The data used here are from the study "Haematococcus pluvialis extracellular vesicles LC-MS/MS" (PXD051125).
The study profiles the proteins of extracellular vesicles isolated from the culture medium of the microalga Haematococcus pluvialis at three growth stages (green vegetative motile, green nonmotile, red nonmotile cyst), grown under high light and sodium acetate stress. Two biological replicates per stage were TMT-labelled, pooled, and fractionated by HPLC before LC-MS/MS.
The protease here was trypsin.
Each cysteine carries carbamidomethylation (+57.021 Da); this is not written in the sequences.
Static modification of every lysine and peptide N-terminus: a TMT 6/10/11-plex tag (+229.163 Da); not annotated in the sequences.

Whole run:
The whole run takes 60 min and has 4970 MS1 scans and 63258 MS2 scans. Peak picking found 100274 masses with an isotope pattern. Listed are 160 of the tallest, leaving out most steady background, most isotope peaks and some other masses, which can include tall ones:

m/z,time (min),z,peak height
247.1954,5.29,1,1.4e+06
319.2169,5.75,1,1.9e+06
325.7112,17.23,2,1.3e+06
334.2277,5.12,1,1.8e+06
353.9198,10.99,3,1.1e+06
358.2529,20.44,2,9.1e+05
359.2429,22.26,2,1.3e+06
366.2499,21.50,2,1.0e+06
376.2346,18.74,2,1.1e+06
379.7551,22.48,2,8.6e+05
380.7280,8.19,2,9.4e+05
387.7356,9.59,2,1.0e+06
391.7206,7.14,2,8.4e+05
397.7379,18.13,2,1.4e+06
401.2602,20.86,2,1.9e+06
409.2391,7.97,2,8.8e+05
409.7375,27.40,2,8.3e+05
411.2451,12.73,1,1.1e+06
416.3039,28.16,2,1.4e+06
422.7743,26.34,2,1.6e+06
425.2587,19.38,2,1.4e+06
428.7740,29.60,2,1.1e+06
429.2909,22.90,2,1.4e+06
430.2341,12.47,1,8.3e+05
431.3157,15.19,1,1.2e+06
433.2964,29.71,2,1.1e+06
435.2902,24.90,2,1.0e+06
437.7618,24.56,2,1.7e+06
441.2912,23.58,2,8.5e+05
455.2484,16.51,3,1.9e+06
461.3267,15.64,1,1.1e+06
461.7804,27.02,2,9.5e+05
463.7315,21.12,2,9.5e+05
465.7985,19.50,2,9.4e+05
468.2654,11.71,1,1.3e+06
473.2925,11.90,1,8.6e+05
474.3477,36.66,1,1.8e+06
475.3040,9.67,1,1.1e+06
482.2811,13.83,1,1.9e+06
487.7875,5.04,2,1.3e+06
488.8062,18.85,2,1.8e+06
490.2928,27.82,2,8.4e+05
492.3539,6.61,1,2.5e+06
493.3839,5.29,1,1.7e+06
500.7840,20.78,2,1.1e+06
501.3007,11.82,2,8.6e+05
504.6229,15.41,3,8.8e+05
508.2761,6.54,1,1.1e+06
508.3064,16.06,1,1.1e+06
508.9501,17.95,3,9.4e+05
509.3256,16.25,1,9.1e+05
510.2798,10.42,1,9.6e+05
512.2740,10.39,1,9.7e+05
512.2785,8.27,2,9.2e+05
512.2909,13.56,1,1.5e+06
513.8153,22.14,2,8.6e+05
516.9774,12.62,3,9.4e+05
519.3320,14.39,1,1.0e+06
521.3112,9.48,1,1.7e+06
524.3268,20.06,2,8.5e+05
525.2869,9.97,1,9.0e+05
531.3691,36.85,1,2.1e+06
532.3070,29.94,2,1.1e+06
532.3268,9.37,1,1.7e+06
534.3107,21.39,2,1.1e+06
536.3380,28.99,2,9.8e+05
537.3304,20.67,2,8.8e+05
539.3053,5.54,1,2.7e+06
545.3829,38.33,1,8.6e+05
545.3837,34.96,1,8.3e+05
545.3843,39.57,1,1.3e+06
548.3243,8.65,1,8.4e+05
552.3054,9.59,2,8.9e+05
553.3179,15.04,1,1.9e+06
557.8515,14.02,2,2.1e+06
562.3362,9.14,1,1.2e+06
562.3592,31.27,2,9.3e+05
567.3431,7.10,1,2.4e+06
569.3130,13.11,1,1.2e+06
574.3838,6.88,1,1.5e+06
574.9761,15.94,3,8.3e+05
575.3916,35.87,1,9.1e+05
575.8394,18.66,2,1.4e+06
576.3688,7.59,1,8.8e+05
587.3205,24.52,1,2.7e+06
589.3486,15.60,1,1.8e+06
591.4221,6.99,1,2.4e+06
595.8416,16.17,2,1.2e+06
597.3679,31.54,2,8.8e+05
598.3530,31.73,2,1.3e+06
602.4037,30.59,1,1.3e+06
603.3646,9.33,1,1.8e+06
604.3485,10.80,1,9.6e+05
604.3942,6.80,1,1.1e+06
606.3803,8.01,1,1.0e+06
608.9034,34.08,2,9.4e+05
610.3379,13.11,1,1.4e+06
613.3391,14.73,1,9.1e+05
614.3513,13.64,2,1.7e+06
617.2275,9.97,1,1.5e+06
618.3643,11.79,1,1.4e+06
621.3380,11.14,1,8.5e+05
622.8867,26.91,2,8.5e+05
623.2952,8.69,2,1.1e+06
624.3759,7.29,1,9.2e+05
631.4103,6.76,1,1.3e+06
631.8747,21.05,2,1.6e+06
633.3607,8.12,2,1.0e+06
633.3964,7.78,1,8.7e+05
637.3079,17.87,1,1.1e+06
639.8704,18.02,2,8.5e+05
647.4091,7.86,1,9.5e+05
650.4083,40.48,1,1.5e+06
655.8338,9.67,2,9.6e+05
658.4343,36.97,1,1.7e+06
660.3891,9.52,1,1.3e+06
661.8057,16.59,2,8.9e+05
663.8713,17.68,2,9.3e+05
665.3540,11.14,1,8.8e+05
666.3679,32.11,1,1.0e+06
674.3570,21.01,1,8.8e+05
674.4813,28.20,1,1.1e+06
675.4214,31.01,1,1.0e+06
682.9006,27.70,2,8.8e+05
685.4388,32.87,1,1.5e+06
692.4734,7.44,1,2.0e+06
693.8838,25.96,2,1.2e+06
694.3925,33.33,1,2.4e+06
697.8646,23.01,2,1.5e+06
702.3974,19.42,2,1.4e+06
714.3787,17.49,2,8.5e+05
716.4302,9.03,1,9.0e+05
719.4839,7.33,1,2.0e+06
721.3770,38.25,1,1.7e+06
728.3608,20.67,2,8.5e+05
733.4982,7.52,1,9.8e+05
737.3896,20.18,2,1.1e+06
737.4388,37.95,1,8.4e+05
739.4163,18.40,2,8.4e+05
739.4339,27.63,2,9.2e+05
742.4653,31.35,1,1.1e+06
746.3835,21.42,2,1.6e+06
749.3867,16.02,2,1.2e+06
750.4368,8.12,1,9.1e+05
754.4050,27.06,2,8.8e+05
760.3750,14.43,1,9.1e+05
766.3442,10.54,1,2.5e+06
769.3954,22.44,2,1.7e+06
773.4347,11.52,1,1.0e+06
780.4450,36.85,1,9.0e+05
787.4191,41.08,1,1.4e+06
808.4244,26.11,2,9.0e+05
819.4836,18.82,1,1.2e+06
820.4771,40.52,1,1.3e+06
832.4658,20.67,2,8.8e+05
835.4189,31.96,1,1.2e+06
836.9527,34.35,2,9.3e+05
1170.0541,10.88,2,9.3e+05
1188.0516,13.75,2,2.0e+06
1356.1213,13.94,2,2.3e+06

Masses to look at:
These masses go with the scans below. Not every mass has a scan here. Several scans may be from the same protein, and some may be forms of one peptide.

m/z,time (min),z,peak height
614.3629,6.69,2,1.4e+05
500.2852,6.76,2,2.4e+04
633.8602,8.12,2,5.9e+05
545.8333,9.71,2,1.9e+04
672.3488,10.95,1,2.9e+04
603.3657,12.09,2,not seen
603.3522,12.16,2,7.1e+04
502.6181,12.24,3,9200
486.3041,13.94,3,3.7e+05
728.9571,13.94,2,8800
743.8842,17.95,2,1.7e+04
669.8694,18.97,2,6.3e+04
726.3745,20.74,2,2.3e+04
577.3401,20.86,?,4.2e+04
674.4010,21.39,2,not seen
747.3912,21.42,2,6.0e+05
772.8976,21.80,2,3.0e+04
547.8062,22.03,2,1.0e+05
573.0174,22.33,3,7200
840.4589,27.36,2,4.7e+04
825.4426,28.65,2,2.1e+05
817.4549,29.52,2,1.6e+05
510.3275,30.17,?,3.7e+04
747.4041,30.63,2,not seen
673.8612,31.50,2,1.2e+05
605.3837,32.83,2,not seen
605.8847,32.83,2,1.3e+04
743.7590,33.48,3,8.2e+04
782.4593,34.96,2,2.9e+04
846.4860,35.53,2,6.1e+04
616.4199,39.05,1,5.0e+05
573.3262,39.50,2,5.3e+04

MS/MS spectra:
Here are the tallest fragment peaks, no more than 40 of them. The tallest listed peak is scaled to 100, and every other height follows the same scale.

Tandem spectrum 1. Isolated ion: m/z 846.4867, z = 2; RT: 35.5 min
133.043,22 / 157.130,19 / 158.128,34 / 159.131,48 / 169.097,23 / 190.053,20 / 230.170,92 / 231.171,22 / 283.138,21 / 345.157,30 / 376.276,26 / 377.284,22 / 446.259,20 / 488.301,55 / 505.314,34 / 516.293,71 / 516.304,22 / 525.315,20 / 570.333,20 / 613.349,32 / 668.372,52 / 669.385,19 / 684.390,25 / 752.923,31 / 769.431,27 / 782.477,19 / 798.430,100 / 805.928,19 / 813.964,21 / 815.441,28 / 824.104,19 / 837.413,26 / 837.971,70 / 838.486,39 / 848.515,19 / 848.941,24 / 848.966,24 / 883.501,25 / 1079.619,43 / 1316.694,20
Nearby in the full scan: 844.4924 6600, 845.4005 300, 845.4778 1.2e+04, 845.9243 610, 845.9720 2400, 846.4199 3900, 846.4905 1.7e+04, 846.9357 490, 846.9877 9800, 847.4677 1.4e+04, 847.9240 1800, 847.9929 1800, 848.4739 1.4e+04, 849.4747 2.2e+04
Labelled peaks:
376.276,y(1) +K
505.314,y(2) +E
668.372,y(3) +Y
1079.619,y(7)
516.293,b(4)
613.349,b(5) +P
684.390,b(6) +A
798.430,b(7) +N
1316.694,b(11)
488.301,y(2)-NH3
837.971,precursor-NH3 2+
169.097,internal AP
283.138,internal PAN
230.170,tag ion
231.171,tag ion M+1
Sequence: GASAPANILYEK
Chance of being right: 0.99

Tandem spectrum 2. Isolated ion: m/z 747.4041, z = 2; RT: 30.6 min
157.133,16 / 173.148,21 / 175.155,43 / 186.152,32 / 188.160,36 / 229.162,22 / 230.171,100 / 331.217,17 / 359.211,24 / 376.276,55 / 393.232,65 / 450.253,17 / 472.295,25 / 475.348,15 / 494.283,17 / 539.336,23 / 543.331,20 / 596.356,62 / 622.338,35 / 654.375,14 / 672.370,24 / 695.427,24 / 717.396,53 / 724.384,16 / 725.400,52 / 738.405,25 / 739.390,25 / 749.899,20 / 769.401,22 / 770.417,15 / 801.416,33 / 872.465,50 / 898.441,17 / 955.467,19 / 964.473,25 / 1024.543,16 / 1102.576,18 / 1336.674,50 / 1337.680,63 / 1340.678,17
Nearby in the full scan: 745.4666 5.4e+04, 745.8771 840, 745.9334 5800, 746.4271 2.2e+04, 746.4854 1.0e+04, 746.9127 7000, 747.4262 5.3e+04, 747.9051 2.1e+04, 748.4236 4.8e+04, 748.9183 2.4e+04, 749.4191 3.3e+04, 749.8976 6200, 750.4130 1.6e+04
Labelled peaks:
376.276,y(1) +K
539.336,y(2) +Y
596.356,y(3) +G
725.400,y(4) +E
872.465,y(5) +F
393.232,b(1) +Y
494.283,b(2) +T
622.338,b(3) +Q
769.401,b(4) +F
898.441,b(5) +E
955.467,b(6) +G
738.405,precursor-H2O 2+
230.171,tag ion
Sequence: YTQFEGYK
Chance of being right: 0.99

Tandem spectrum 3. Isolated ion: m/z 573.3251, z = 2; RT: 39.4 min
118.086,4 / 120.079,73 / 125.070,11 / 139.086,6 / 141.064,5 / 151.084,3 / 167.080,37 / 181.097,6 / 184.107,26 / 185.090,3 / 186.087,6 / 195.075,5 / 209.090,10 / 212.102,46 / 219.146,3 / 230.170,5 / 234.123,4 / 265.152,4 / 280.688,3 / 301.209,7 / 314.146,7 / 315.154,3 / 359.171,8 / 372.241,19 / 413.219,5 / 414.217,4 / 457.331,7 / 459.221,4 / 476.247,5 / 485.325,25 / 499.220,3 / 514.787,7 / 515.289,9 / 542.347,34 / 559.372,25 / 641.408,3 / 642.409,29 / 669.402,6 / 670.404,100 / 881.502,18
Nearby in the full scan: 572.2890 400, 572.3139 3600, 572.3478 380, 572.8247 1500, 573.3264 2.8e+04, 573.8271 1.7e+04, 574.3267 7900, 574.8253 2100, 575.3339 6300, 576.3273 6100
Labelled peaks:
118.086,y(1) +V
265.152,y(2) +F
476.247,y(4) +PN
301.209,b(1) +A
372.241,b(2) +A
485.325,b(3) +I
542.347,b(4) +G
670.404,b(5) +Q
881.502,b(7) +PN
459.221,y(4)-NH3
457.331,a(3)
642.409,a(5)
184.107,internal PN-CO
186.087,internal GQ
212.102,internal PN
359.171,internal PNF
120.079,imm F
230.170,tag ion
Sequence: AAIGQPNFV
Chance of being right: 0.99

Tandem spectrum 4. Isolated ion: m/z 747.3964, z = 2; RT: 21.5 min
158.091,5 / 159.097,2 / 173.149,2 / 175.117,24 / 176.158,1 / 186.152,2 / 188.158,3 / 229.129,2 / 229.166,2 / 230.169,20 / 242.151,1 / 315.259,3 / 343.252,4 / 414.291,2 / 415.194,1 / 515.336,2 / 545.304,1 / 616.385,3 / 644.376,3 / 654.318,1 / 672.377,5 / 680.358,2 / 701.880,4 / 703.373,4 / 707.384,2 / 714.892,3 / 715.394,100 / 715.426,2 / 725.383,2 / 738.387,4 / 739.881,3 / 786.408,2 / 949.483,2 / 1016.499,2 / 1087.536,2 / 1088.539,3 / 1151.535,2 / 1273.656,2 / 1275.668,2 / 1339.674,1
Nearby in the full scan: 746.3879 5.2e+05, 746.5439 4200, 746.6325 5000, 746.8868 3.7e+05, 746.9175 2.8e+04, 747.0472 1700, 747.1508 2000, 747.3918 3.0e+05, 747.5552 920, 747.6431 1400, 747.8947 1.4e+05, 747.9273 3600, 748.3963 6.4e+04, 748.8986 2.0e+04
Labelled peaks:
175.117,y(1) +R
545.304,y(4) +LQE
703.373,y(6) +GT
1151.535,y(10)
343.252,b(1) +L
414.291,b(2) +A
515.336,b(3) +T
644.376,b(4) +E
949.483,b(7) +M(ox)GT
158.091,y(1)-NH3
415.194,y(3)-NH3
786.408,y(7)-CH4SO
1016.499,y(9)-CH4SO
1087.536,y(10)-CH4SO
315.259,a(1)
616.385,a(4)
715.394,precursor-CH4SO 2+
738.387,precursor-H2O 2+
230.169,tag ion
1088.539,y(10)-CH4SO M+1
Sequence: LATEM(ox)GTLQER
Chance of being right: 0.99

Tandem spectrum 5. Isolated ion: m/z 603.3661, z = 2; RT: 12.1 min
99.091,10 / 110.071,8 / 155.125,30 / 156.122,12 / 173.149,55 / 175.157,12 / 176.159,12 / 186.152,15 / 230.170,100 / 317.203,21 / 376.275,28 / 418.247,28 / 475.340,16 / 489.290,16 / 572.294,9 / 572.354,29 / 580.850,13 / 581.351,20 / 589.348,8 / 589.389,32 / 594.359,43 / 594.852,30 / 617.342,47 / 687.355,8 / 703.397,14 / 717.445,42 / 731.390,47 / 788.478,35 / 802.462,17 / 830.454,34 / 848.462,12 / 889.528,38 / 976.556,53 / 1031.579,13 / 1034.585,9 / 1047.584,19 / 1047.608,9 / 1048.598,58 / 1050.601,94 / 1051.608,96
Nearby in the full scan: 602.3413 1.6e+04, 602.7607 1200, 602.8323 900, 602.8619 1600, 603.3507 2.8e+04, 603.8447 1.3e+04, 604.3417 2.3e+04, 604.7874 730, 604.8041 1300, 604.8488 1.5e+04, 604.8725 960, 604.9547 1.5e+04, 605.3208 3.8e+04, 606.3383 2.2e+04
Labelled peaks:
376.275,y(1) +K
475.340,y(2) +V
589.389,y(3) +N
717.445,y(4) +Q
788.478,y(5) +A
889.528,y(6) +T
317.203,b(1) +S
418.247,b(2) +T
489.290,b(3) +A
617.342,b(4) +Q
731.390,b(5) +N
830.454,b(6) +V
572.354,y(3)-NH3
589.348,a(4)
703.397,a(5)
802.462,a(6)
594.359,precursor-H2O 2+
594.852,precursor-NH3 2+
230.170,tag ion
Sequence: STAQNVK
Chance of being right: 0.99

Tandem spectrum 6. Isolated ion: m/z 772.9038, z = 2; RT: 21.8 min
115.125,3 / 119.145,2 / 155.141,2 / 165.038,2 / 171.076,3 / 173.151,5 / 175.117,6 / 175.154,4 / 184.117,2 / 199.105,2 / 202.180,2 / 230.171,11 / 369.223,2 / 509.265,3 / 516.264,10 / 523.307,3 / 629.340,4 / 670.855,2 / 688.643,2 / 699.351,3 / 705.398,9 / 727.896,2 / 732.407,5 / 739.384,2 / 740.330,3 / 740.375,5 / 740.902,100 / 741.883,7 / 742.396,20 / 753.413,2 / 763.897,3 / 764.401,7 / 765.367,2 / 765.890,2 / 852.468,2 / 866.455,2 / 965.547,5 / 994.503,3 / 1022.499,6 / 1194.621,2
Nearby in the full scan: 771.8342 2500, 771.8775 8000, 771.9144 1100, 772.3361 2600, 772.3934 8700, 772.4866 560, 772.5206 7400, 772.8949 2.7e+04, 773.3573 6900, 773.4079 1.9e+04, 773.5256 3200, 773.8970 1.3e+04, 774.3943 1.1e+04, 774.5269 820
Labelled peaks:
523.307,y(2) +M(ox)K
753.413,y(4) +TE
516.264,b(3) +GND
629.340,b(4) +L
1022.499,b(7) +YTE
852.468,y(5)-CH4SO
965.547,y(6)-CH4SO
1194.621,y(8)-CH4SO
994.503,a(7)
740.902,precursor-CH4SO 2+
763.897,precursor-H2O 2+
764.401,precursor-NH3 2+
230.171,tag ion
Sequence: GNDLYTEM(ox)K
Chance of being right: 0.45

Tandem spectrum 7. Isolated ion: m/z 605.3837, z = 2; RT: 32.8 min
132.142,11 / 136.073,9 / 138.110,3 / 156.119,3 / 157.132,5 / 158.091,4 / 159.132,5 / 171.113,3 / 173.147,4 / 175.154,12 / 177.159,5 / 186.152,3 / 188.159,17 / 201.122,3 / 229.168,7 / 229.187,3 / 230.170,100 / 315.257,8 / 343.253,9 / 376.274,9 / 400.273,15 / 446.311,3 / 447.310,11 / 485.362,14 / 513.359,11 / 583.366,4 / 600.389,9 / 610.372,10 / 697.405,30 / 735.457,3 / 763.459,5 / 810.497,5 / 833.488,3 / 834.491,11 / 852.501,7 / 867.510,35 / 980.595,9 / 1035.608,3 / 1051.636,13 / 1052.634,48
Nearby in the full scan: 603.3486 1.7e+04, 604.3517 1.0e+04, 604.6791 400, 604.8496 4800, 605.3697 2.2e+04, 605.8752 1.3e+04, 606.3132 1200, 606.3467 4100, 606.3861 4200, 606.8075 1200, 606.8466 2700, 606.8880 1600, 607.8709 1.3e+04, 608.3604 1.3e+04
Labelled peaks:
376.274,y(1) +K
447.310,y(2) +A
610.372,y(3) +Y
697.405,y(4) +S
810.497,y(5) +L
867.510,y(6) +G
343.253,b(1) +I
400.273,b(2) +G
513.359,b(3) +L
600.389,b(4) +S
763.459,b(5) +Y
834.491,b(6) +A
315.257,a(1)
485.362,a(3)
735.457,a(5)
171.113,internal GL
201.122,internal LS
136.073,imm Y
230.170,tag ion
Sequence: IGLSYAK
Chance of being right: 0.99

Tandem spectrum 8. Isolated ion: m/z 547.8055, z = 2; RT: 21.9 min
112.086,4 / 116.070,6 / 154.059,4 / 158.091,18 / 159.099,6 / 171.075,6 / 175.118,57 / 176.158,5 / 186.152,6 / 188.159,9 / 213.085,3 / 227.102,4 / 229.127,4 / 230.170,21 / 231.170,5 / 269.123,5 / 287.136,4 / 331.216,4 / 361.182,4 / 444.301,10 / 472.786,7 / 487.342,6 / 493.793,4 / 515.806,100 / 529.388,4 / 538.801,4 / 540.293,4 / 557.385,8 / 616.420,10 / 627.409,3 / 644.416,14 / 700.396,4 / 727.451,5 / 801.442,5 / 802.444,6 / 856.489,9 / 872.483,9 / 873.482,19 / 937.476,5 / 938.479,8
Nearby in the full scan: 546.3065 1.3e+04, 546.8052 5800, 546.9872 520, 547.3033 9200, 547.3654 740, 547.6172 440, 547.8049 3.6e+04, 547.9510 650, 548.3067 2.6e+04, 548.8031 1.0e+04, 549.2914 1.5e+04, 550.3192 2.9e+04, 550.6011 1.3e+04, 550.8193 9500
Labelled peaks:
175.118,y(1) +R
331.216,b(1) +T
444.301,b(2) +L
557.385,b(3) +L
644.416,b(4) +S
158.091,y(1)-NH3
287.136,y(2)-NH3
700.396,y(6)-CH4SO
727.451,b(5)-CH4SO
529.388,a(3)
616.420,a(4)
515.806,precursor-CH4SO 2+
538.801,precursor-H2O 2+
112.086,imm R-NH3
230.170,tag ion
Sequence: TLLSM(ox)ER
Chance of being right: 0.70

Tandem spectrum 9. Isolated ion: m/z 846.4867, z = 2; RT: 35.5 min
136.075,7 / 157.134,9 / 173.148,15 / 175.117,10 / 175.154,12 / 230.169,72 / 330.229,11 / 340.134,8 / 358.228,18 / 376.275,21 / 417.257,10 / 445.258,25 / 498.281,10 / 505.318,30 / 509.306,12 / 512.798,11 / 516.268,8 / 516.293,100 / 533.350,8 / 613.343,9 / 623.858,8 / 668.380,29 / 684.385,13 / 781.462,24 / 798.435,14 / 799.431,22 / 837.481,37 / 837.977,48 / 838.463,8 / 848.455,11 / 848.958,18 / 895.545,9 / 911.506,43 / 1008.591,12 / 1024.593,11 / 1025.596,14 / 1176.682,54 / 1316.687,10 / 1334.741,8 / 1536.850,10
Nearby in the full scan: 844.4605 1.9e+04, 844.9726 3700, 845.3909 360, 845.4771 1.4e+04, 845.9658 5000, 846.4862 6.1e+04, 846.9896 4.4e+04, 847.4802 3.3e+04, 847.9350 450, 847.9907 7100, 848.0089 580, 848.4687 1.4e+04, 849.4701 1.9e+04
The same precursor as scan 1 and at about the same time. Shared peaks include scan 1's b(4), b(5), b(6), b(7), b(11), y(1), y(2) and y(3).
Labelled peaks:
376.275,y(1) +K
505.318,y(2) +E
668.380,y(3) +Y
781.462,y(4) +L
1008.591,y(6) +NI
1176.682,y(8) +PA
1334.741,y(10) +SA
358.228,b(2) +GA
445.258,b(3) +S
516.293,b(4) +A
613.343,b(5) +P
684.385,b(6) +A
798.435,b(7) +N
911.506,b(8) +I
1024.593,b(9) +L
1316.687,b(11) +YE
498.281,b(4)-H2O
330.229,a(2)
837.481,precursor-H2O 2+
837.977,precursor-NH3 2+
509.306,internal PANIL
136.075,imm Y
230.169,tag ion
1025.596,b(9) M+1
Sequence: GASAPANILYEK
Chance of being right: 0.99

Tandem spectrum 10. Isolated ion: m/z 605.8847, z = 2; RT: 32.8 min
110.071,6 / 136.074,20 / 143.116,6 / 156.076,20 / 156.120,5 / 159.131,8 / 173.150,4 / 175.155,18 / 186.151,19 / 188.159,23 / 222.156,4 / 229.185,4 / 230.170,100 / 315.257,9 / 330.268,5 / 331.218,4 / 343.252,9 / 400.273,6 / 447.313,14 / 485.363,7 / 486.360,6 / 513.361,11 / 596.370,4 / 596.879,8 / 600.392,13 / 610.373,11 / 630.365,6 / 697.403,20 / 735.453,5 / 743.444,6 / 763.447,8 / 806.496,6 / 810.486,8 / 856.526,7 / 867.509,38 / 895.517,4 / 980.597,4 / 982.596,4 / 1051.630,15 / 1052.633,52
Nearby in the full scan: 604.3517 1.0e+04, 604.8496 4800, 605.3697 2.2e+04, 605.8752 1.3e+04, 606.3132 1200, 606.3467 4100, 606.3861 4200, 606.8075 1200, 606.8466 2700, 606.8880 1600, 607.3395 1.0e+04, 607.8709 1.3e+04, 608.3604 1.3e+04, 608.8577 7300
Labelled peaks:
447.313,y(2) +AK
610.373,y(3) +Y
697.403,y(4) +S
810.486,y(5) +L
867.509,y(6) +G
343.252,b(1) +I
400.273,b(2) +G
513.361,b(3) +L
600.392,b(4) +S
763.447,b(5) +Y
315.257,a(1)
485.363,a(3)
735.453,a(5)
596.370,precursor-H2O 2+
136.074,imm Y
230.170,tag ion
Sequence: IGLSYAK picked at isotope +1
Chance of being right: 0.95

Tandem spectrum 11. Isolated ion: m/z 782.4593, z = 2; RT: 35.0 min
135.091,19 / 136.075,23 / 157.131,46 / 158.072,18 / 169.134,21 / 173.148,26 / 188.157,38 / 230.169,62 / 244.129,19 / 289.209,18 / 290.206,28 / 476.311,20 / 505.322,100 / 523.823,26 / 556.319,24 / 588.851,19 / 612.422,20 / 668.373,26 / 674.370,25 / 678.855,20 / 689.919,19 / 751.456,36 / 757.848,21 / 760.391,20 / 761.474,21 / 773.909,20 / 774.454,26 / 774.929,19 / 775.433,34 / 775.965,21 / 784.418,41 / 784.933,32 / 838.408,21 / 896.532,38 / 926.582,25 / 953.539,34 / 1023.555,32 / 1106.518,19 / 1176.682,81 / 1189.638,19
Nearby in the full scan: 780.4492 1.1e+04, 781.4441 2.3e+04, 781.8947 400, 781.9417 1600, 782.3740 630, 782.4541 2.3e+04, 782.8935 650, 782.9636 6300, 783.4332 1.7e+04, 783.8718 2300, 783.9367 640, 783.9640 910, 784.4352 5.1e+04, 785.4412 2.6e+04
Labelled peaks:
505.322,y(2) +EK
668.373,y(3) +Y
1176.682,y(8)
588.851,y(8) 2+
556.319,b(4)
896.532,b(7) +NIL
289.209,a(1)
136.075,imm Y
230.169,tag ion
Sequence: SAPANILYEK
Chance of being right: 0.25

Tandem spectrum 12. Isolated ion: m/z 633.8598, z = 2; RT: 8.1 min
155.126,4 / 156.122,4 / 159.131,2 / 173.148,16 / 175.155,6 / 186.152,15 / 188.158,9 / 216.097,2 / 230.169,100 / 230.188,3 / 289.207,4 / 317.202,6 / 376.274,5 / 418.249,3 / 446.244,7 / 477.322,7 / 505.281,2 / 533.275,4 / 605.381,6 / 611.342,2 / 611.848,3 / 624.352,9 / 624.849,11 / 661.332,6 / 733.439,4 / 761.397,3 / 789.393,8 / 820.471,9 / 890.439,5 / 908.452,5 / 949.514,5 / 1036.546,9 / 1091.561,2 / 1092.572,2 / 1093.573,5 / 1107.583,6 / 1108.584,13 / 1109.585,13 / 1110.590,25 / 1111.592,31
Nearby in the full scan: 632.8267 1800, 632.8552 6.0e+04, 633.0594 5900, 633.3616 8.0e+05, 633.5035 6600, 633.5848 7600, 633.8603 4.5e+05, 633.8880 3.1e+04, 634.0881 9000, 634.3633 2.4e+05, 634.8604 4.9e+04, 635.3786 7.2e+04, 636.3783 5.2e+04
Labelled peaks:
376.274,y(1) +K
477.322,y(2) +T
605.381,y(3) +Q
733.439,y(4) +Q
820.471,y(5) +S
949.514,y(6) +E
317.202,b(1) +S
446.244,b(2) +E
533.275,b(3) +S
661.332,b(4) +Q
789.393,b(5) +Q
890.439,b(6) +T
289.207,a(1)
418.249,a(2)
505.281,a(3)
761.397,a(5)
624.352,precursor-H2O 2+
624.849,precursor-NH3 2+
230.169,tag ion
Sequence: SESQQTK picked at isotope +1
Chance of being right: 0.99

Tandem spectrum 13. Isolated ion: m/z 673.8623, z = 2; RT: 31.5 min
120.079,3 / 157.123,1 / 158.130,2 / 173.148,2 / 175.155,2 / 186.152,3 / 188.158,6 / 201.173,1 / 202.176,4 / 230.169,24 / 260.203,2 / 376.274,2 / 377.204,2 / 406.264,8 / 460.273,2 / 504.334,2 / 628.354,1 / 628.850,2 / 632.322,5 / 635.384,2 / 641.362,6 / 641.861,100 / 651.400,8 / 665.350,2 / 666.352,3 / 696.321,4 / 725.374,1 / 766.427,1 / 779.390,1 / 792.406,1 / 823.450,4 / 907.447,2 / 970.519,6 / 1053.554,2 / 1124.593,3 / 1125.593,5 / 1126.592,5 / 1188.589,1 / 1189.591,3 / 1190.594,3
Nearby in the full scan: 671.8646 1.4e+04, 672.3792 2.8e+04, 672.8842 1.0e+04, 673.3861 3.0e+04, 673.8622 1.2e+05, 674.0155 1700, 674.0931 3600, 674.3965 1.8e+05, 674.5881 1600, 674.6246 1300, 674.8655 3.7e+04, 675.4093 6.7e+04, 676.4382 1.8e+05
Labelled peaks:
376.274,y(1) +K
504.334,y(2) +Q
651.400,y(3) +F
766.427,y(4) +D
823.450,y(5) +G
970.519,y(6) +F
377.204,b(1) +M(ox)
696.321,b(4) +FGD
460.273,b(2)-CH4SO
632.322,b(4)-CH4SO
779.390,b(5)-CH4SO
907.447,b(6)-CH4SO
641.861,precursor-CH4SO 2+
665.350,precursor-NH3 2+
120.079,imm F
230.169,tag ion
Sequence: M(ox)FGDFQK
Chance of being right: 0.90

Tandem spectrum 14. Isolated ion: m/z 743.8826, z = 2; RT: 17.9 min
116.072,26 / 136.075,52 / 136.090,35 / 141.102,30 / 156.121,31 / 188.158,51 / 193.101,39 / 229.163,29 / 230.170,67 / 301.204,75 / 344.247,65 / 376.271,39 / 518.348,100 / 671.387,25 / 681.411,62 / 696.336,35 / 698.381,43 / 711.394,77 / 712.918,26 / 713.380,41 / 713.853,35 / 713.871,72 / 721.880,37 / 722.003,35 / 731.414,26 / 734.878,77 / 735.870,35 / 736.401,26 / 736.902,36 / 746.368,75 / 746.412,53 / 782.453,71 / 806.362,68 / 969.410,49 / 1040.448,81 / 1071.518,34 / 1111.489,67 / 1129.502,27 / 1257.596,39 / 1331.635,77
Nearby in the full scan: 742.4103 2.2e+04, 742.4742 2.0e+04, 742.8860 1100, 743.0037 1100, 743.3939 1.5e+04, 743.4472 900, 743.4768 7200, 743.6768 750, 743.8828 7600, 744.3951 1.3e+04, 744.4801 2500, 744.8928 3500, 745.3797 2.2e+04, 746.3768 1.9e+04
Labelled peaks:
376.271,y(1) +K
518.348,y(3) +AA
681.411,y(4) +Y
782.453,y(5) +T
1071.518,y(7) +CE
301.204,b(1) +A
806.362,b(5)
969.410,b(6) +Y
1040.448,b(7) +A
1111.489,b(8) +A
734.878,precursor-H2O 2+
136.075,imm Y
230.170,tag ion
Sequence: ADCETYAAK
Chance of being right: 0.99

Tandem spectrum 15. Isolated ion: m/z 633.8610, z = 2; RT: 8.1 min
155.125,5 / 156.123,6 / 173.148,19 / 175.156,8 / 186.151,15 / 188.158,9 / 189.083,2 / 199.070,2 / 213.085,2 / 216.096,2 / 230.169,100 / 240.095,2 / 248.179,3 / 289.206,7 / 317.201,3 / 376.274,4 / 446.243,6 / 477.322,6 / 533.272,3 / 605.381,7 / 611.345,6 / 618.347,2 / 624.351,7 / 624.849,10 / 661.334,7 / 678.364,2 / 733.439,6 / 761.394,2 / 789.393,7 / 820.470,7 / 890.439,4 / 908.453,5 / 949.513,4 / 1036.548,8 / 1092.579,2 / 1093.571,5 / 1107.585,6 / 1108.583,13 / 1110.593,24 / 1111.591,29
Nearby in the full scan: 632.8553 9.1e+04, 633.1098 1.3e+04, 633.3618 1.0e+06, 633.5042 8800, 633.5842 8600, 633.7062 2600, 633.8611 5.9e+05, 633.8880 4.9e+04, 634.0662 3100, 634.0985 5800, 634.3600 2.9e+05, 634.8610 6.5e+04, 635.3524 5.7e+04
Labelled peaks:
376.274,y(1) +K
477.322,y(2) +T
605.381,y(3) +Q
733.439,y(4) +Q
820.470,y(5) +S
949.513,y(6) +E
317.201,b(1) +S
446.243,b(2) +E
533.272,b(3) +S
661.334,b(4) +Q
789.393,b(5) +Q
890.439,b(6) +T
289.206,a(1)
761.394,a(5)
624.351,precursor-H2O 2+
624.849,precursor-NH3 2+
230.169,tag ion
Sequence: SESQQTK picked at isotope +1
Chance of being right: 0.99

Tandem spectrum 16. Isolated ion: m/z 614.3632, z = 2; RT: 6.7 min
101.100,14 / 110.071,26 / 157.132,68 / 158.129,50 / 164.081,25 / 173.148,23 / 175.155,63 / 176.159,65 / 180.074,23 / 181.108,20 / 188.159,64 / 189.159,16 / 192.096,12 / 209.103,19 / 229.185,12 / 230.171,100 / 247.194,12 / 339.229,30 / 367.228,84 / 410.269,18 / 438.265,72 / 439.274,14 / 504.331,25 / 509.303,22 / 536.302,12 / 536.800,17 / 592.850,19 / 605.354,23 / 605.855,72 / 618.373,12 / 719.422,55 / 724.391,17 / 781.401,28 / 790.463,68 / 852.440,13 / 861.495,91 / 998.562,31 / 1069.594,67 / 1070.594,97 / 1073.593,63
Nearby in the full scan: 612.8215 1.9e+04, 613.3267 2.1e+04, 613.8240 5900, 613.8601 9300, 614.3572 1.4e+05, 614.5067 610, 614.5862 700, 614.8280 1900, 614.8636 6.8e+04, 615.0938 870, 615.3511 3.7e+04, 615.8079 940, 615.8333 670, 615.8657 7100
Labelled peaks:
504.331,y(3) +GAK
618.373,y(4) +N
719.422,y(5) +T
790.463,y(6) +A
861.495,y(7) +A
367.228,b(1) +H
438.265,b(2) +A
509.303,b(3) +A
724.391,b(5) +TN
852.440,b(7) +GA
339.229,a(1)
410.269,a(2)
605.354,precursor-H2O 2+
605.855,precursor-NH3 2+
110.071,imm H
230.171,tag ion
Sequence: HAATNGAK
Chance of being right: 0.99

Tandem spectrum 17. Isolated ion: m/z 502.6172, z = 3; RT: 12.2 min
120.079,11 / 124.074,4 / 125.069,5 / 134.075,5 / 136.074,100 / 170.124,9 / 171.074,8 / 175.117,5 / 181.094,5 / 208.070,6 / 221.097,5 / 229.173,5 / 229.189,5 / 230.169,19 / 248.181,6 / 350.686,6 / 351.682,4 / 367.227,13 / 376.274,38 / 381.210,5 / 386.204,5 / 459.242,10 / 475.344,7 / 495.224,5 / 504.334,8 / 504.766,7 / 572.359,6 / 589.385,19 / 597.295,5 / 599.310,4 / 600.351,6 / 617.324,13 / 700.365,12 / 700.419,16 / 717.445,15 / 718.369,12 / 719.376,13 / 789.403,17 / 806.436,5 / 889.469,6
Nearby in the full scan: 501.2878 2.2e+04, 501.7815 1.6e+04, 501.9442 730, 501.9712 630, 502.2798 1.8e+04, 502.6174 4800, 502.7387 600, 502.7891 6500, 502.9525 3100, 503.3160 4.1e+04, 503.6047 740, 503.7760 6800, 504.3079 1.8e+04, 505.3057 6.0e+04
Relative to scan 5, the neutral mass is about 300.11 Da heavier. Shared peaks include that scan's y(1), y(2), y(3) and y(4). Moved by the same mass: that scan's b(1) to 617.324 (b(3) here), b(2) to 718.369 (b(4) here), b(3) to 789.403 (b(5) here).
Labelled peaks:
376.274,y(1) +K
475.344,y(2) +V
589.385,y(3) +N
717.445,y(4) +Q
367.227,b(1) +H
617.324,b(3) +YS
718.369,b(4) +T
789.403,b(5) +A
459.242,b(6) 2+ +Q
572.359,y(3)-NH3
700.419,y(4)-NH3
599.310,b(3)-H2O
700.365,b(4)-H2O
350.686,b(4)-H2O 2+
386.204,b(5)-H2O 2+
136.074,imm Y
230.169,tag ion
Sequence: HYSTAQNVK
Chance of being right: 0.95

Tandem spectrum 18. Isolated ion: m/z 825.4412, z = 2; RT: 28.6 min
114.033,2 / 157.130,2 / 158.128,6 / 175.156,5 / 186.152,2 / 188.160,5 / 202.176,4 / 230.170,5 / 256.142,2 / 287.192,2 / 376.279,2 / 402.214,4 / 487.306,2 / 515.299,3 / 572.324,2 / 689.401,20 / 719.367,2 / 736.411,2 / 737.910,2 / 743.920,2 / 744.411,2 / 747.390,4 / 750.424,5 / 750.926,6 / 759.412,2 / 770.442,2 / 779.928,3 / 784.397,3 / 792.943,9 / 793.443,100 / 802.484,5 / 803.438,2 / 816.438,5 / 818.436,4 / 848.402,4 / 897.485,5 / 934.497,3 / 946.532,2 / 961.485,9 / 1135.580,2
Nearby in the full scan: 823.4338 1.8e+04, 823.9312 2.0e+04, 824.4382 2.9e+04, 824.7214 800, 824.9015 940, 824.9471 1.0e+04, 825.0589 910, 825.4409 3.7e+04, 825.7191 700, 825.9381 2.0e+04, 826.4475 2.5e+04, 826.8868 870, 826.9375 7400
Labelled peaks:
376.279,y(1) +K
689.401,y(4) +PSE
802.484,y(5) +I
1135.580,y(8) +GM(ox)E
287.192,b(1) +G
402.214,b(2) +D
515.299,b(3) +L
572.324,b(4) +G
719.367,b(5) +M(ox)
848.402,b(6) +E
961.485,b(7) +I
897.485,b(7)-CH4SO
487.306,a(3)
793.443,precursor-CH4SO 2+
816.438,precursor-H2O 2+
230.170,tag ion
Sequence: GDLGM(ox)EIPSEK
Chance of being right: 0.99

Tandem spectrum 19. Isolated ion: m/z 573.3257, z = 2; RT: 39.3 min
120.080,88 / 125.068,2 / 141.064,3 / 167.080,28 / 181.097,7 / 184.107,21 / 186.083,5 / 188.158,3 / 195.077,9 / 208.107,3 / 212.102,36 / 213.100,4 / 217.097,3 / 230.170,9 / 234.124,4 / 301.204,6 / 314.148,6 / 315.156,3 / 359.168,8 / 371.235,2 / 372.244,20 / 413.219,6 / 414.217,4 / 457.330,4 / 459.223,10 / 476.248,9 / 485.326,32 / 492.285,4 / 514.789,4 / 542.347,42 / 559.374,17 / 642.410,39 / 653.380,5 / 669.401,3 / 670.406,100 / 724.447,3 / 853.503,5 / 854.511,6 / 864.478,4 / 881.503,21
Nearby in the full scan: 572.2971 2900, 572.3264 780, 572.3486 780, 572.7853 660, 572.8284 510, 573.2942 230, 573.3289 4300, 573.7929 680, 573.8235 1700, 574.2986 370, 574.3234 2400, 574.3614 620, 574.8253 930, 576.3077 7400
The same precursor as scan 3 and at about the same time. Shared peaks include that scan's b(1), b(2), b(3), b(4), b(5), b(7) and y(4).
Labelled peaks:
476.248,y(4)
301.204,b(1) +A
372.244,b(2) +A
485.326,b(3) +I
542.347,b(4) +G
670.406,b(5) +Q
881.503,b(7) +PN
459.223,y(4)-NH3
653.380,b(5)-NH3
864.478,b(7)-NH3
457.330,a(3)
642.410,a(5)
853.503,a(7)
184.107,internal PN-CO
212.102,internal PN
359.168,internal PNF
120.080,imm F
230.170,tag ion
854.511,a(7) M+1
Sequence: AAIGQPNFV
Chance of being right: 0.99

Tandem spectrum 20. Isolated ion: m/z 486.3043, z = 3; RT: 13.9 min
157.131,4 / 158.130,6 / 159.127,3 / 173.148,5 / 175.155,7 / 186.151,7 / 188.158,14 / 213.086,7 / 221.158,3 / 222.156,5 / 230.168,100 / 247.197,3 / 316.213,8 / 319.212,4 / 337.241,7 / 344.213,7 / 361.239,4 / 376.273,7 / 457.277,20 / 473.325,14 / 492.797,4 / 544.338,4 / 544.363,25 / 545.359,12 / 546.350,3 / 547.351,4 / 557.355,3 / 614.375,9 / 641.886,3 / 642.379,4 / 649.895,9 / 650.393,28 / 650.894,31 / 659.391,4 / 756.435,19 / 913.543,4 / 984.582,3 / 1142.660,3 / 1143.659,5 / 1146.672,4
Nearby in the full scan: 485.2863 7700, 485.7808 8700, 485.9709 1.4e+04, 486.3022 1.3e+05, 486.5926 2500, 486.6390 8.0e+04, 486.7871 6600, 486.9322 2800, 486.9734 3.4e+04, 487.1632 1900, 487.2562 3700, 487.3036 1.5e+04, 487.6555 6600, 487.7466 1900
Labelled peaks:
376.273,y(1) +K
473.325,y(2) +P
544.363,y(3) +A
659.391,y(4) +D
756.435,y(5) +P
557.355,y(6) 2+ +K
344.213,b(1) +N
913.543,b(4) +KPD
457.277,b(4) 2+
984.582,b(5) +A
492.797,b(5) 2+
316.213,a(1)
230.168,tag ion
Sequence: NKPDAPK
Chance of being right: 0.99

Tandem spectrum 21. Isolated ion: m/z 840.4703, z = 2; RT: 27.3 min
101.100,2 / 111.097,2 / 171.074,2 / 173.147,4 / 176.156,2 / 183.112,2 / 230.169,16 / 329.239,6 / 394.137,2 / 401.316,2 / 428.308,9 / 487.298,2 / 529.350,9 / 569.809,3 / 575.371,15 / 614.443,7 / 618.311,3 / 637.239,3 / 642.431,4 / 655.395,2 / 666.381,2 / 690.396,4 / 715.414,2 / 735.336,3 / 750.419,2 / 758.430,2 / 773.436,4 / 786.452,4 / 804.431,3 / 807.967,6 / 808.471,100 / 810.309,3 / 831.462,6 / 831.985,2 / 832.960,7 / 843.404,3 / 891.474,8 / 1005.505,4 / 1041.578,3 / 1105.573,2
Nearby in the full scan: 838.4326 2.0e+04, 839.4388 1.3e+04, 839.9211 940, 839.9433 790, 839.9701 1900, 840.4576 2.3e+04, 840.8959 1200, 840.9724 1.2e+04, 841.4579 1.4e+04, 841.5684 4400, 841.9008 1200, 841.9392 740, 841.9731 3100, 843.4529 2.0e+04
Labelled peaks:
575.371,y(3) +AQK
690.396,y(4) +D
804.431,y(5) +N
891.474,y(6) +S
329.239,b(1) +V
428.308,b(2) +V
529.350,b(3) +T
642.431,b(4) +L
1105.573,b(8)
618.311,y(9)-NH3 2+
1041.578,b(8)-CH4SO
614.443,a(4)
808.471,precursor-CH4SO 2+
831.462,precursor-H2O 2+
230.169,tag ion
Sequence: VVTLM(ox)SNDAQK
Chance of being right: 0.99

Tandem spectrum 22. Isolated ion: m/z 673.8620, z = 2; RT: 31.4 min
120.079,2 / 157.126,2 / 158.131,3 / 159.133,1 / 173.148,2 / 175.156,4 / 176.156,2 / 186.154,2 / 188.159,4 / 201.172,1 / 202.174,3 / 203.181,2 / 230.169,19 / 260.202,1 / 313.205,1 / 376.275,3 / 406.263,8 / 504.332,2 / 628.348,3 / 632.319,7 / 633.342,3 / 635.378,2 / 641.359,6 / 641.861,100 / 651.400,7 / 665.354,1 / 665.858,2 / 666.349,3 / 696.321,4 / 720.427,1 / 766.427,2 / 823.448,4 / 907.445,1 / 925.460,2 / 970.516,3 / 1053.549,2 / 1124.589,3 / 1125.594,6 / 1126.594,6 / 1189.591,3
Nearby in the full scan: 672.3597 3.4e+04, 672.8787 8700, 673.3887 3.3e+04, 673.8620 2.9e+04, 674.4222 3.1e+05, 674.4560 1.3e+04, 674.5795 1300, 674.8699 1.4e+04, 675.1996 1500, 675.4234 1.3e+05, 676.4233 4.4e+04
Same precursor as scan 13 and at about the same time. Shared peaks include scan 13's b(4), y(1), y(2), y(3), y(4), y(5) and y(6).
Labelled peaks:
376.275,y(1) +K
504.332,y(2) +Q
651.400,y(3) +F
766.427,y(4) +D
823.448,y(5) +G
970.516,y(6) +F
696.321,b(4)
632.319,b(4)-CH4SO
907.445,b(6)-CH4SO
641.861,precursor-CH4SO 2+
120.079,imm F
230.169,tag ion
Sequence: M(ox)FGDFQK
Chance of being right: 0.90

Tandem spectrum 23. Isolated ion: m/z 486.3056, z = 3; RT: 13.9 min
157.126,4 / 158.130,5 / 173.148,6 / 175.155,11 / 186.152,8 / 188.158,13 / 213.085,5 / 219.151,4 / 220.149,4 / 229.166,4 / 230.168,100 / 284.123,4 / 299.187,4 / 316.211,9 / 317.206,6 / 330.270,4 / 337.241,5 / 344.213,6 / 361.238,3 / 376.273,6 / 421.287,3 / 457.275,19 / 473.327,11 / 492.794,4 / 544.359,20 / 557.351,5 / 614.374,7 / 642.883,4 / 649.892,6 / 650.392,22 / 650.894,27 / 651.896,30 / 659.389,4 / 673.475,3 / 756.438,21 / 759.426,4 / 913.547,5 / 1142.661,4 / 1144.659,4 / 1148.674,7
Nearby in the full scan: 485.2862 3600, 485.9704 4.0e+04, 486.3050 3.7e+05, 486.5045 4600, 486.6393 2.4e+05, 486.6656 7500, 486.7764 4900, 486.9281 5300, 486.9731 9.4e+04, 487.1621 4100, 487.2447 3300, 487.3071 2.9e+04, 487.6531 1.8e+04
The same precursor as scan 20 and at about the same time. Recurring here: that scan's b(4) 2+, b(5) 2+, y(1), y(2), y(3), y(4), y(5) and y(6) 2+.
Labelled peaks:
376.273,y(1) +K
473.327,y(2) +P
544.359,y(3) +A
659.389,y(4) +D
756.438,y(5) +P
557.351,y(6) 2+ +K
344.213,b(1) +N
913.547,b(4) +KPD
457.275,b(4) 2+
492.794,b(5) 2+ +A
316.211,a(1)
673.475,a(2)
284.123,internal PDA
230.168,tag ion
Sequence: NKPDAPK
Chance of being right: 0.99

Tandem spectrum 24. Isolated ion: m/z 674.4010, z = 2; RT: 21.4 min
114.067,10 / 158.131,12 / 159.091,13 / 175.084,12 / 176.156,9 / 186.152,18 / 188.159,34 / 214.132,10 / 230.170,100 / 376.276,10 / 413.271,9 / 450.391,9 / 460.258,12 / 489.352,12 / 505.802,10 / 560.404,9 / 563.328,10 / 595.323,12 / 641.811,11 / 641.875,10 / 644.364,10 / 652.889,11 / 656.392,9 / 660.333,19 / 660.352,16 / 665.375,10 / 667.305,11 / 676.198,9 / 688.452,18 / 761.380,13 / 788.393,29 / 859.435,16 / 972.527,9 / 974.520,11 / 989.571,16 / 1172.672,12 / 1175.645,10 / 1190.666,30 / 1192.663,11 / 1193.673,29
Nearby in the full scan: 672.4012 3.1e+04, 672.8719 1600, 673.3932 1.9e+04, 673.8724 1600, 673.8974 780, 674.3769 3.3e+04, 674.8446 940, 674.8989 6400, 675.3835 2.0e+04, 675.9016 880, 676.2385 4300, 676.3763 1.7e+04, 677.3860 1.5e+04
Labelled peaks:
376.276,y(1) +K
489.352,y(2) +L
560.404,y(3) +A
688.452,y(4) +Q
989.571,y(7) +TAE
460.258,b(2) +ET
660.333,b(4) +AE
788.393,b(5) +Q
859.435,b(6) +A
972.527,b(7) +L
230.170,tag ion
Sequence: ETAEQALK
Chance of being right: 0.99

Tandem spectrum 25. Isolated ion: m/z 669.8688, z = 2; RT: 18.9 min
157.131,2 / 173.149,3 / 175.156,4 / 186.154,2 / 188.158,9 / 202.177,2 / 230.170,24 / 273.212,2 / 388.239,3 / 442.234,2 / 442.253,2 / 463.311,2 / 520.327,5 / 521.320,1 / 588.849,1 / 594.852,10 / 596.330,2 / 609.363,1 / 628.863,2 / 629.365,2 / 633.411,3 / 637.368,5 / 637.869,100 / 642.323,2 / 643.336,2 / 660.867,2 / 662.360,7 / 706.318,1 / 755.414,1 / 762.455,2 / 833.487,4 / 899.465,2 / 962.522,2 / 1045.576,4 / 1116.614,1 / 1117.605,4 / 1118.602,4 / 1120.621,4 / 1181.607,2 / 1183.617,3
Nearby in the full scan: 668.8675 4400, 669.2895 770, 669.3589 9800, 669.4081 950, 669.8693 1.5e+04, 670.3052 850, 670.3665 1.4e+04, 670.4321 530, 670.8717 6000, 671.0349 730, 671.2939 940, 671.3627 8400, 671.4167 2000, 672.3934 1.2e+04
Labelled peaks:
463.311,y(2) +SK
520.327,y(3) +G
633.411,y(4) +L
762.455,y(5) +E
833.487,y(6) +A
962.522,y(7) +E
706.318,b(4)
642.323,b(4)-CH4SO
755.414,b(5)-CH4SO
899.465,b(7)-CH4SO
637.869,precursor-CH4SO 2+
660.867,precursor-H2O 2+
230.170,tag ion
Sequence: M(ox)EAELGSK
Chance of being right: 0.90

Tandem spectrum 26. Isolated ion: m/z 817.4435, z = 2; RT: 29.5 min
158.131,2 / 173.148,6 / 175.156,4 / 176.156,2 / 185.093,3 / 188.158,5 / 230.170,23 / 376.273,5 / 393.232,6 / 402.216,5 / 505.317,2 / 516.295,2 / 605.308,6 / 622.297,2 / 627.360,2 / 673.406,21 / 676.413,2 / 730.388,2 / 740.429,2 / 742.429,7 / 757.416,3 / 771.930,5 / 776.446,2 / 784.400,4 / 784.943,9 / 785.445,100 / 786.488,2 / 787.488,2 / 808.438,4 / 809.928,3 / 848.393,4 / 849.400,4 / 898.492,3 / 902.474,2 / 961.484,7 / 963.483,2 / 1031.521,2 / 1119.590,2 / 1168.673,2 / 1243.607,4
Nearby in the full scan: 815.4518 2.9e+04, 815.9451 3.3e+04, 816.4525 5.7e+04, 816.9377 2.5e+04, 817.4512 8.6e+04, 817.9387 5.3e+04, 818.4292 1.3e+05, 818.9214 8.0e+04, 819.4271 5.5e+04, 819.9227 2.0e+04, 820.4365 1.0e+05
Labelled peaks:
376.273,y(1) +K
505.317,y(2) +E
673.406,y(4) +PA
786.488,y(5) +I
1119.590,y(8) +GM(ox)E
402.216,b(2) +GD
848.393,b(6)
961.484,b(7) +I
898.492,y(6)-NH3
1168.673,y(9)-CH4SO
784.400,b(6)-CH4SO
785.445,precursor-CH4SO 2+
808.438,precursor-H2O 2+
230.170,tag ion
Sequence: GDLGM(ox)EIPAEK
Chance of being right: 0.99

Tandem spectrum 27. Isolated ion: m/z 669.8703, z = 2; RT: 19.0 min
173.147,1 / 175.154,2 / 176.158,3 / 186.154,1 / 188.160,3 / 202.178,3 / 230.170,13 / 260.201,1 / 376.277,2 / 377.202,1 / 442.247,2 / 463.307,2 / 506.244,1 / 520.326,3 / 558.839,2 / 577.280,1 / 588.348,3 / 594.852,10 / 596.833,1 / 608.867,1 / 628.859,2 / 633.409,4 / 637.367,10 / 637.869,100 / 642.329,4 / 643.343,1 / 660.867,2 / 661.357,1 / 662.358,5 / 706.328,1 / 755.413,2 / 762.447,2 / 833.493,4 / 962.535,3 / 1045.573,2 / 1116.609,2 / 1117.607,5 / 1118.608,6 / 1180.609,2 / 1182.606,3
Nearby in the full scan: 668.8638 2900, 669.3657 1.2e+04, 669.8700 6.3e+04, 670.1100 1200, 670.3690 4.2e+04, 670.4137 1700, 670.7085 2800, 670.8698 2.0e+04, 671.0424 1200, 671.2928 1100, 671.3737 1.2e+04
Same precursor as scan 25 and at about the same time. Recurring here: scan 25's b(4), y(2), y(3), y(4), y(5), y(6) and y(7).
Labelled peaks:
376.277,y(1) +K
463.307,y(2) +S
520.326,y(3) +G
633.409,y(4) +L
762.447,y(5) +E
833.493,y(6) +A
962.535,y(7) +E
377.202,b(1) +M(ox)
506.244,b(2) +E
577.280,b(3) +A
706.328,b(4) +E
442.247,b(2)-CH4SO
642.329,b(4)-CH4SO
755.413,b(5)-CH4SO
637.869,precursor-CH4SO 2+
660.867,precursor-H2O 2+
661.357,precursor-NH3 2+
230.170,tag ion
Sequence: M(ox)EAELGSK
Chance of being right: 0.90

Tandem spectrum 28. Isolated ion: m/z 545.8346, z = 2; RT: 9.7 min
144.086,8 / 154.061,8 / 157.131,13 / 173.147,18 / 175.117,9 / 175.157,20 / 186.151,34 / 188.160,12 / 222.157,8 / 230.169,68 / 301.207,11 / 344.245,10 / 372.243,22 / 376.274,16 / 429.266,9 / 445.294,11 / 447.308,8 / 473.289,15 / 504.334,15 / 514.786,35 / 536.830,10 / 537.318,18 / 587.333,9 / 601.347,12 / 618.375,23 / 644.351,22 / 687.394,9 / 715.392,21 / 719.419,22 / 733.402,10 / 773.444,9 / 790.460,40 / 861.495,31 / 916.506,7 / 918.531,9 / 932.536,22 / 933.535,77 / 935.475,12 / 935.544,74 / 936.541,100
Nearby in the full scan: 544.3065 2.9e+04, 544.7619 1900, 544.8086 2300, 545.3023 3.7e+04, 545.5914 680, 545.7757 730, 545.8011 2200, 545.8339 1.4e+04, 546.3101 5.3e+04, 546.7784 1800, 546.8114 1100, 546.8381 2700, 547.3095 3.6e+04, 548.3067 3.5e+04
Against scan 16, this peptide measures about 137.06 Da lighter. Shared peaks include that scan's y(3), y(4), y(5) and y(6). Shifted by that mass: scan 16's b(2) to 301.207 (b(1) here), b(3) to 372.243 (b(2) here), b(5) to 587.333 (b(4) here), b(7) to 715.392 (b(6) here).
Labelled peaks:
376.274,y(1) +K
447.308,y(2) +A
504.334,y(3) +G
618.375,y(4) +N
719.419,y(5) +T
790.460,y(6) +A
301.207,b(1) +A
372.243,b(2) +A
473.289,b(3) +T
587.333,b(4) +N
644.351,b(5) +G
715.392,b(6) +A
601.347,y(4)-NH3
344.245,a(2)
445.294,a(3)
687.394,a(6)
536.830,precursor-H2O 2+
537.318,precursor-NH3 2+
230.169,tag ion
Sequence: AATNGAK
Chance of being right: 0.99

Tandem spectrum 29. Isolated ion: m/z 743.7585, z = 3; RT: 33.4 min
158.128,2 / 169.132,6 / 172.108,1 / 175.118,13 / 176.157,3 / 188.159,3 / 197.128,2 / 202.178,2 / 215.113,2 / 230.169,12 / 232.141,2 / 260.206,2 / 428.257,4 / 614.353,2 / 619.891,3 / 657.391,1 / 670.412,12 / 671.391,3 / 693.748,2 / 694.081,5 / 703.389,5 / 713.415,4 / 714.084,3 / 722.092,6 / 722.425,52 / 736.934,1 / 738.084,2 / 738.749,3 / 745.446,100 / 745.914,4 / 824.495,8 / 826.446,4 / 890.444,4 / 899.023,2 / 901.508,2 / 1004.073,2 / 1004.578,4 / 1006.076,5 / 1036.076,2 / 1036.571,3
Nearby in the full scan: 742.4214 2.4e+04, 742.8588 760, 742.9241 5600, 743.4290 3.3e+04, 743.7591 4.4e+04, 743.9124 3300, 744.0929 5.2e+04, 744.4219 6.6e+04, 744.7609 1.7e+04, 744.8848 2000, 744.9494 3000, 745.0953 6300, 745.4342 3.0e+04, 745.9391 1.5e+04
Labelled peaks:
175.118,y(1) +R
232.141,y(2) +G
428.257,y(4) +PV
614.353,y(6) +SV
824.495,y(8) +PL
619.891,y(10) 2+ +GK
670.412,y(11) 2+ +T
890.444,b(6)
703.389,b(9) 2+ +TGK
901.508,b(13) 2+
215.113,y(2)-NH3
826.446,b(6)-CH4SO
722.425,precursor-CH4SO 3+
738.084,precursor-NH3 3+
230.169,tag ion
Sequence: GM(ox)EVIDTGKPLSVPVGR
Chance of being right: 0.90

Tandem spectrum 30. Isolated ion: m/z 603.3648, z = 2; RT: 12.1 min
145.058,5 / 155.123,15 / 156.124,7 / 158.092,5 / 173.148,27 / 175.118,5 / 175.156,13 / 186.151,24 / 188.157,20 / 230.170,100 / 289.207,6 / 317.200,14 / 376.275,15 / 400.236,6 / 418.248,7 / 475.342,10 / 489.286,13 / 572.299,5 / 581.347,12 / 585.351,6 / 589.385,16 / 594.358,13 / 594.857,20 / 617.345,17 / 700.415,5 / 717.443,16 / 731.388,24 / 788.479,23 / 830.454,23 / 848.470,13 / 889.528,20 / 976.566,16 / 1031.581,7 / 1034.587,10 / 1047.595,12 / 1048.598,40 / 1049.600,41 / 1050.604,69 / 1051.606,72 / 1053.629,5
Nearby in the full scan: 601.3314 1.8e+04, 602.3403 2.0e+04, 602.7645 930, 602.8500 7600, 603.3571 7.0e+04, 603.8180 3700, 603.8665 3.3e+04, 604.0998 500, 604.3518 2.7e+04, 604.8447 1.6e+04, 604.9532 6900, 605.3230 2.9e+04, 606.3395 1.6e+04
Same precursor as scan 5 and at about the same time. Shared peaks include scan 5's b(5), b(6), y(1), y(2), y(3), y(4), y(5) and y(6).
Labelled peaks:
376.275,y(1) +K
475.342,y(2) +V
589.385,y(3) +N
717.443,y(4) +Q
788.479,y(5) +A
889.528,y(6) +T
317.200,b(1) +S
418.248,b(2) +T
489.286,b(3) +A
617.345,b(4) +Q
731.388,b(5) +N
830.454,b(6) +V
700.415,y(4)-NH3
400.236,b(2)-H2O
289.207,a(1)
594.358,precursor-H2O 2+
594.857,precursor-NH3 2+
230.170,tag ion
Sequence: STAQNVK
Chance of being right: 0.99

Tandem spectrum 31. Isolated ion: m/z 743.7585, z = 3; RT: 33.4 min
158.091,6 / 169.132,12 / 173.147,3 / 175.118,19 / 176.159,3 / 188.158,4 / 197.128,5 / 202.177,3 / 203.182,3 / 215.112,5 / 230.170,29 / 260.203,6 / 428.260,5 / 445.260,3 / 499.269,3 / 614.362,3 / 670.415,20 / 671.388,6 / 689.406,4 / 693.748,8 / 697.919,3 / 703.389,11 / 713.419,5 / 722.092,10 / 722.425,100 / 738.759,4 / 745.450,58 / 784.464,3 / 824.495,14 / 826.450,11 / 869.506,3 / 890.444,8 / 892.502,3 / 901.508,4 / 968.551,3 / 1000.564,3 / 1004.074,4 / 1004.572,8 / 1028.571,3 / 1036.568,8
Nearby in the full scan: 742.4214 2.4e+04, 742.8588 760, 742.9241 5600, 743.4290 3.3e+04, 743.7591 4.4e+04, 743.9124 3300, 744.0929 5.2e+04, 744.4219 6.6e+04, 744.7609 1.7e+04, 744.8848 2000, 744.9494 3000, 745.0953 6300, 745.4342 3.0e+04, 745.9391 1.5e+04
Same precursor as scan 29 and at about the same time. The peaks in common include scan 29's b(6), b(9) 2+, b(13) 2+, y(1), y(4), y(6), y(8) and y(11) 2+.
Labelled peaks:
175.118,y(1) +R
428.260,y(4) +PVG
614.362,y(6) +SV
824.495,y(8) +PL
670.415,y(11) 2+ +TGK
784.464,y(13) 2+ +ID
890.444,b(6)
703.389,b(9) 2+ +TGK
901.508,b(13) 2+
158.091,y(1)-NH3
215.112,y(2)-NH3
499.269,b(3)-CH4SO
826.450,b(6)-CH4SO
892.502,b(13)-H2O 2+
722.425,precursor-CH4SO 3+
230.170,tag ion
Sequence: GM(ox)EVIDTGKPLSVPVGR
Chance of being right: 0.90

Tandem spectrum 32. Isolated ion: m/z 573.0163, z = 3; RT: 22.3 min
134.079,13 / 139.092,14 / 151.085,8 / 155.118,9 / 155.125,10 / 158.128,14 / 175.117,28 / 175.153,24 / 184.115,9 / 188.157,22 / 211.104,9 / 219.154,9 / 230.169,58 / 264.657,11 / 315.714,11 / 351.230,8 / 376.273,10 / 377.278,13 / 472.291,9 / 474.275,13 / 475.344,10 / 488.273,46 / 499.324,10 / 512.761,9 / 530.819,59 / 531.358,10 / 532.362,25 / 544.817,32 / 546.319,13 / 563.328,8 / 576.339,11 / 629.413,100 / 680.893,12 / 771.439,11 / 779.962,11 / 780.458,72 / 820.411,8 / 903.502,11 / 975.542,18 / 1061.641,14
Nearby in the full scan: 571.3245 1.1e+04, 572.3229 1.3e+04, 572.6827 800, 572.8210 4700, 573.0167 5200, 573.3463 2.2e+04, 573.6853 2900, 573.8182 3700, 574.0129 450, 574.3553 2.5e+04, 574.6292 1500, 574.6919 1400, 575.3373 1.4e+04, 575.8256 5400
Labelled peaks:
376.273,y(1) +K
475.344,y(2) +V
532.362,y(3) +G
629.413,y(4) +P
975.542,b(4)
488.273,b(4) 2+
544.817,b(5) 2+ +L
230.169,tag ion
Sequence: KNCNLPGVK
Chance of being right: 0.98

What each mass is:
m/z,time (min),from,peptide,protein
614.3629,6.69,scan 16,HAATNGAK,transketolase (A0A699ZBN7)
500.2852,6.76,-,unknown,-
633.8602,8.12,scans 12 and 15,SESQQTK picked at isotope +1,atpB
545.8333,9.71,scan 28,AATNGAK,transketolase (A0A699ZBN7)
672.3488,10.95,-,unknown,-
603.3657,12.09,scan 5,STAQNVK,atpB
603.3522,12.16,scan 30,STAQNVK,atpB
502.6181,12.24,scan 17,HYSTAQNVK,atpB
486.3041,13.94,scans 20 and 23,NKPDAPK,transketolase (A0A699ZBN7)
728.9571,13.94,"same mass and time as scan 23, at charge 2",NKPDAPK,transketolase (A0A699ZBN7)
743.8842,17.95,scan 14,ADCETYAAK,transketolase (A0A699ZBN7)
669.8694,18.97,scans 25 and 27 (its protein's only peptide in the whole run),M(ox)EAELGSK,glycerol kinase (A0A699ZJG3) (rests on one peptide)
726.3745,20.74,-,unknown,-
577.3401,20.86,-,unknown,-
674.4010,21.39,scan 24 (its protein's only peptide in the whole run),ETAEQALK,Formation of crista junctions protein 1 (A0A699Z2C8) (rests on one peptide)
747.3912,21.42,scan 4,LATEM(ox)GTLQER,atpB
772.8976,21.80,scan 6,GNDLYTEM(ox)K (only a guess),"atpB, if the peptide is right"
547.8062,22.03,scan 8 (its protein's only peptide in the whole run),TLLSM(ox)ER (uncertain),"Uncharacterized protein (A0A699YS65), if the peptide is right (rests on one peptide)"
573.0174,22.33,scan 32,KNCNLPGVK,Pyruvate kinase (A0A699YWI6)
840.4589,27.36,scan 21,VVTLM(ox)SNDAQK,ABC transmembrane type-1 domain-containing protein (A0A699ZK15)
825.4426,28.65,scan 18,GDLGM(ox)EIPSEK,Pyruvate kinase (A0A699YWI6)
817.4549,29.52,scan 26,GDLGM(ox)EIPAEK,Pyruvate kinase (A0A699YWI6)
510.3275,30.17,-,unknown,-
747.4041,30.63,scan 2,YTQFEGYK,Pyruvate kinase (A0A699YWI6)
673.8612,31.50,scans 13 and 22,M(ox)FGDFQK,transketolase (A0A699ZBN7)
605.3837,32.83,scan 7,IGLSYAK,Pyruvate kinase (A0A699YWI6)
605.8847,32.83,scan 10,IGLSYAK picked at isotope +1,Pyruvate kinase (A0A699YWI6)
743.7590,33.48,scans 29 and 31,GM(ox)EVIDTGKPLSVPVGR,atpB
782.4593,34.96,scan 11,SAPANILYEK (only a guess),"transketolase (A0A699ZBN7), if the peptide is right"
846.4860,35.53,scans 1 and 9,GASAPANILYEK,transketolase (A0A699ZBN7)
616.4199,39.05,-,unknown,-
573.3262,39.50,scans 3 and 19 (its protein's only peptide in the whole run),AAIGQPNFV,PFK domain-containing protein (A0A699YVA1) (rests on one peptide)

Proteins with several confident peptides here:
- Scans 1, 9, 13, 14, 16, 20, 22, 23 and 28: 6 peptides of transketolase (HaLaN_17110, A0A699ZBN7, Haematococcus lacustris). These scans cover residues 186-192, 346-353, 360-368, 439-445 and 733-744 of its 765 residues. Scan 11 may belong here too.
- Scans 2, 7, 10, 18, 26 and 32: 5 peptides of Pyruvate kinase (HaLaN_06265, A0A699YWI6, Haematococcus lacustris). These scans cover residues 60-67, 76-82, 127-135, 217-227 and 790-800 of its 1401 residues.
- Scans 4, 5, 12, 15, 17, 29, 30 and 31: 5 peptides of ATP synthase subunit beta, chloroplastic (atpB, A0A0S2IDH6, Haematococcus lacustris). These scans cover residues 2-8, 78-94, 292-302 and 374-382 of its 481 residues. Scan 6 may belong here too.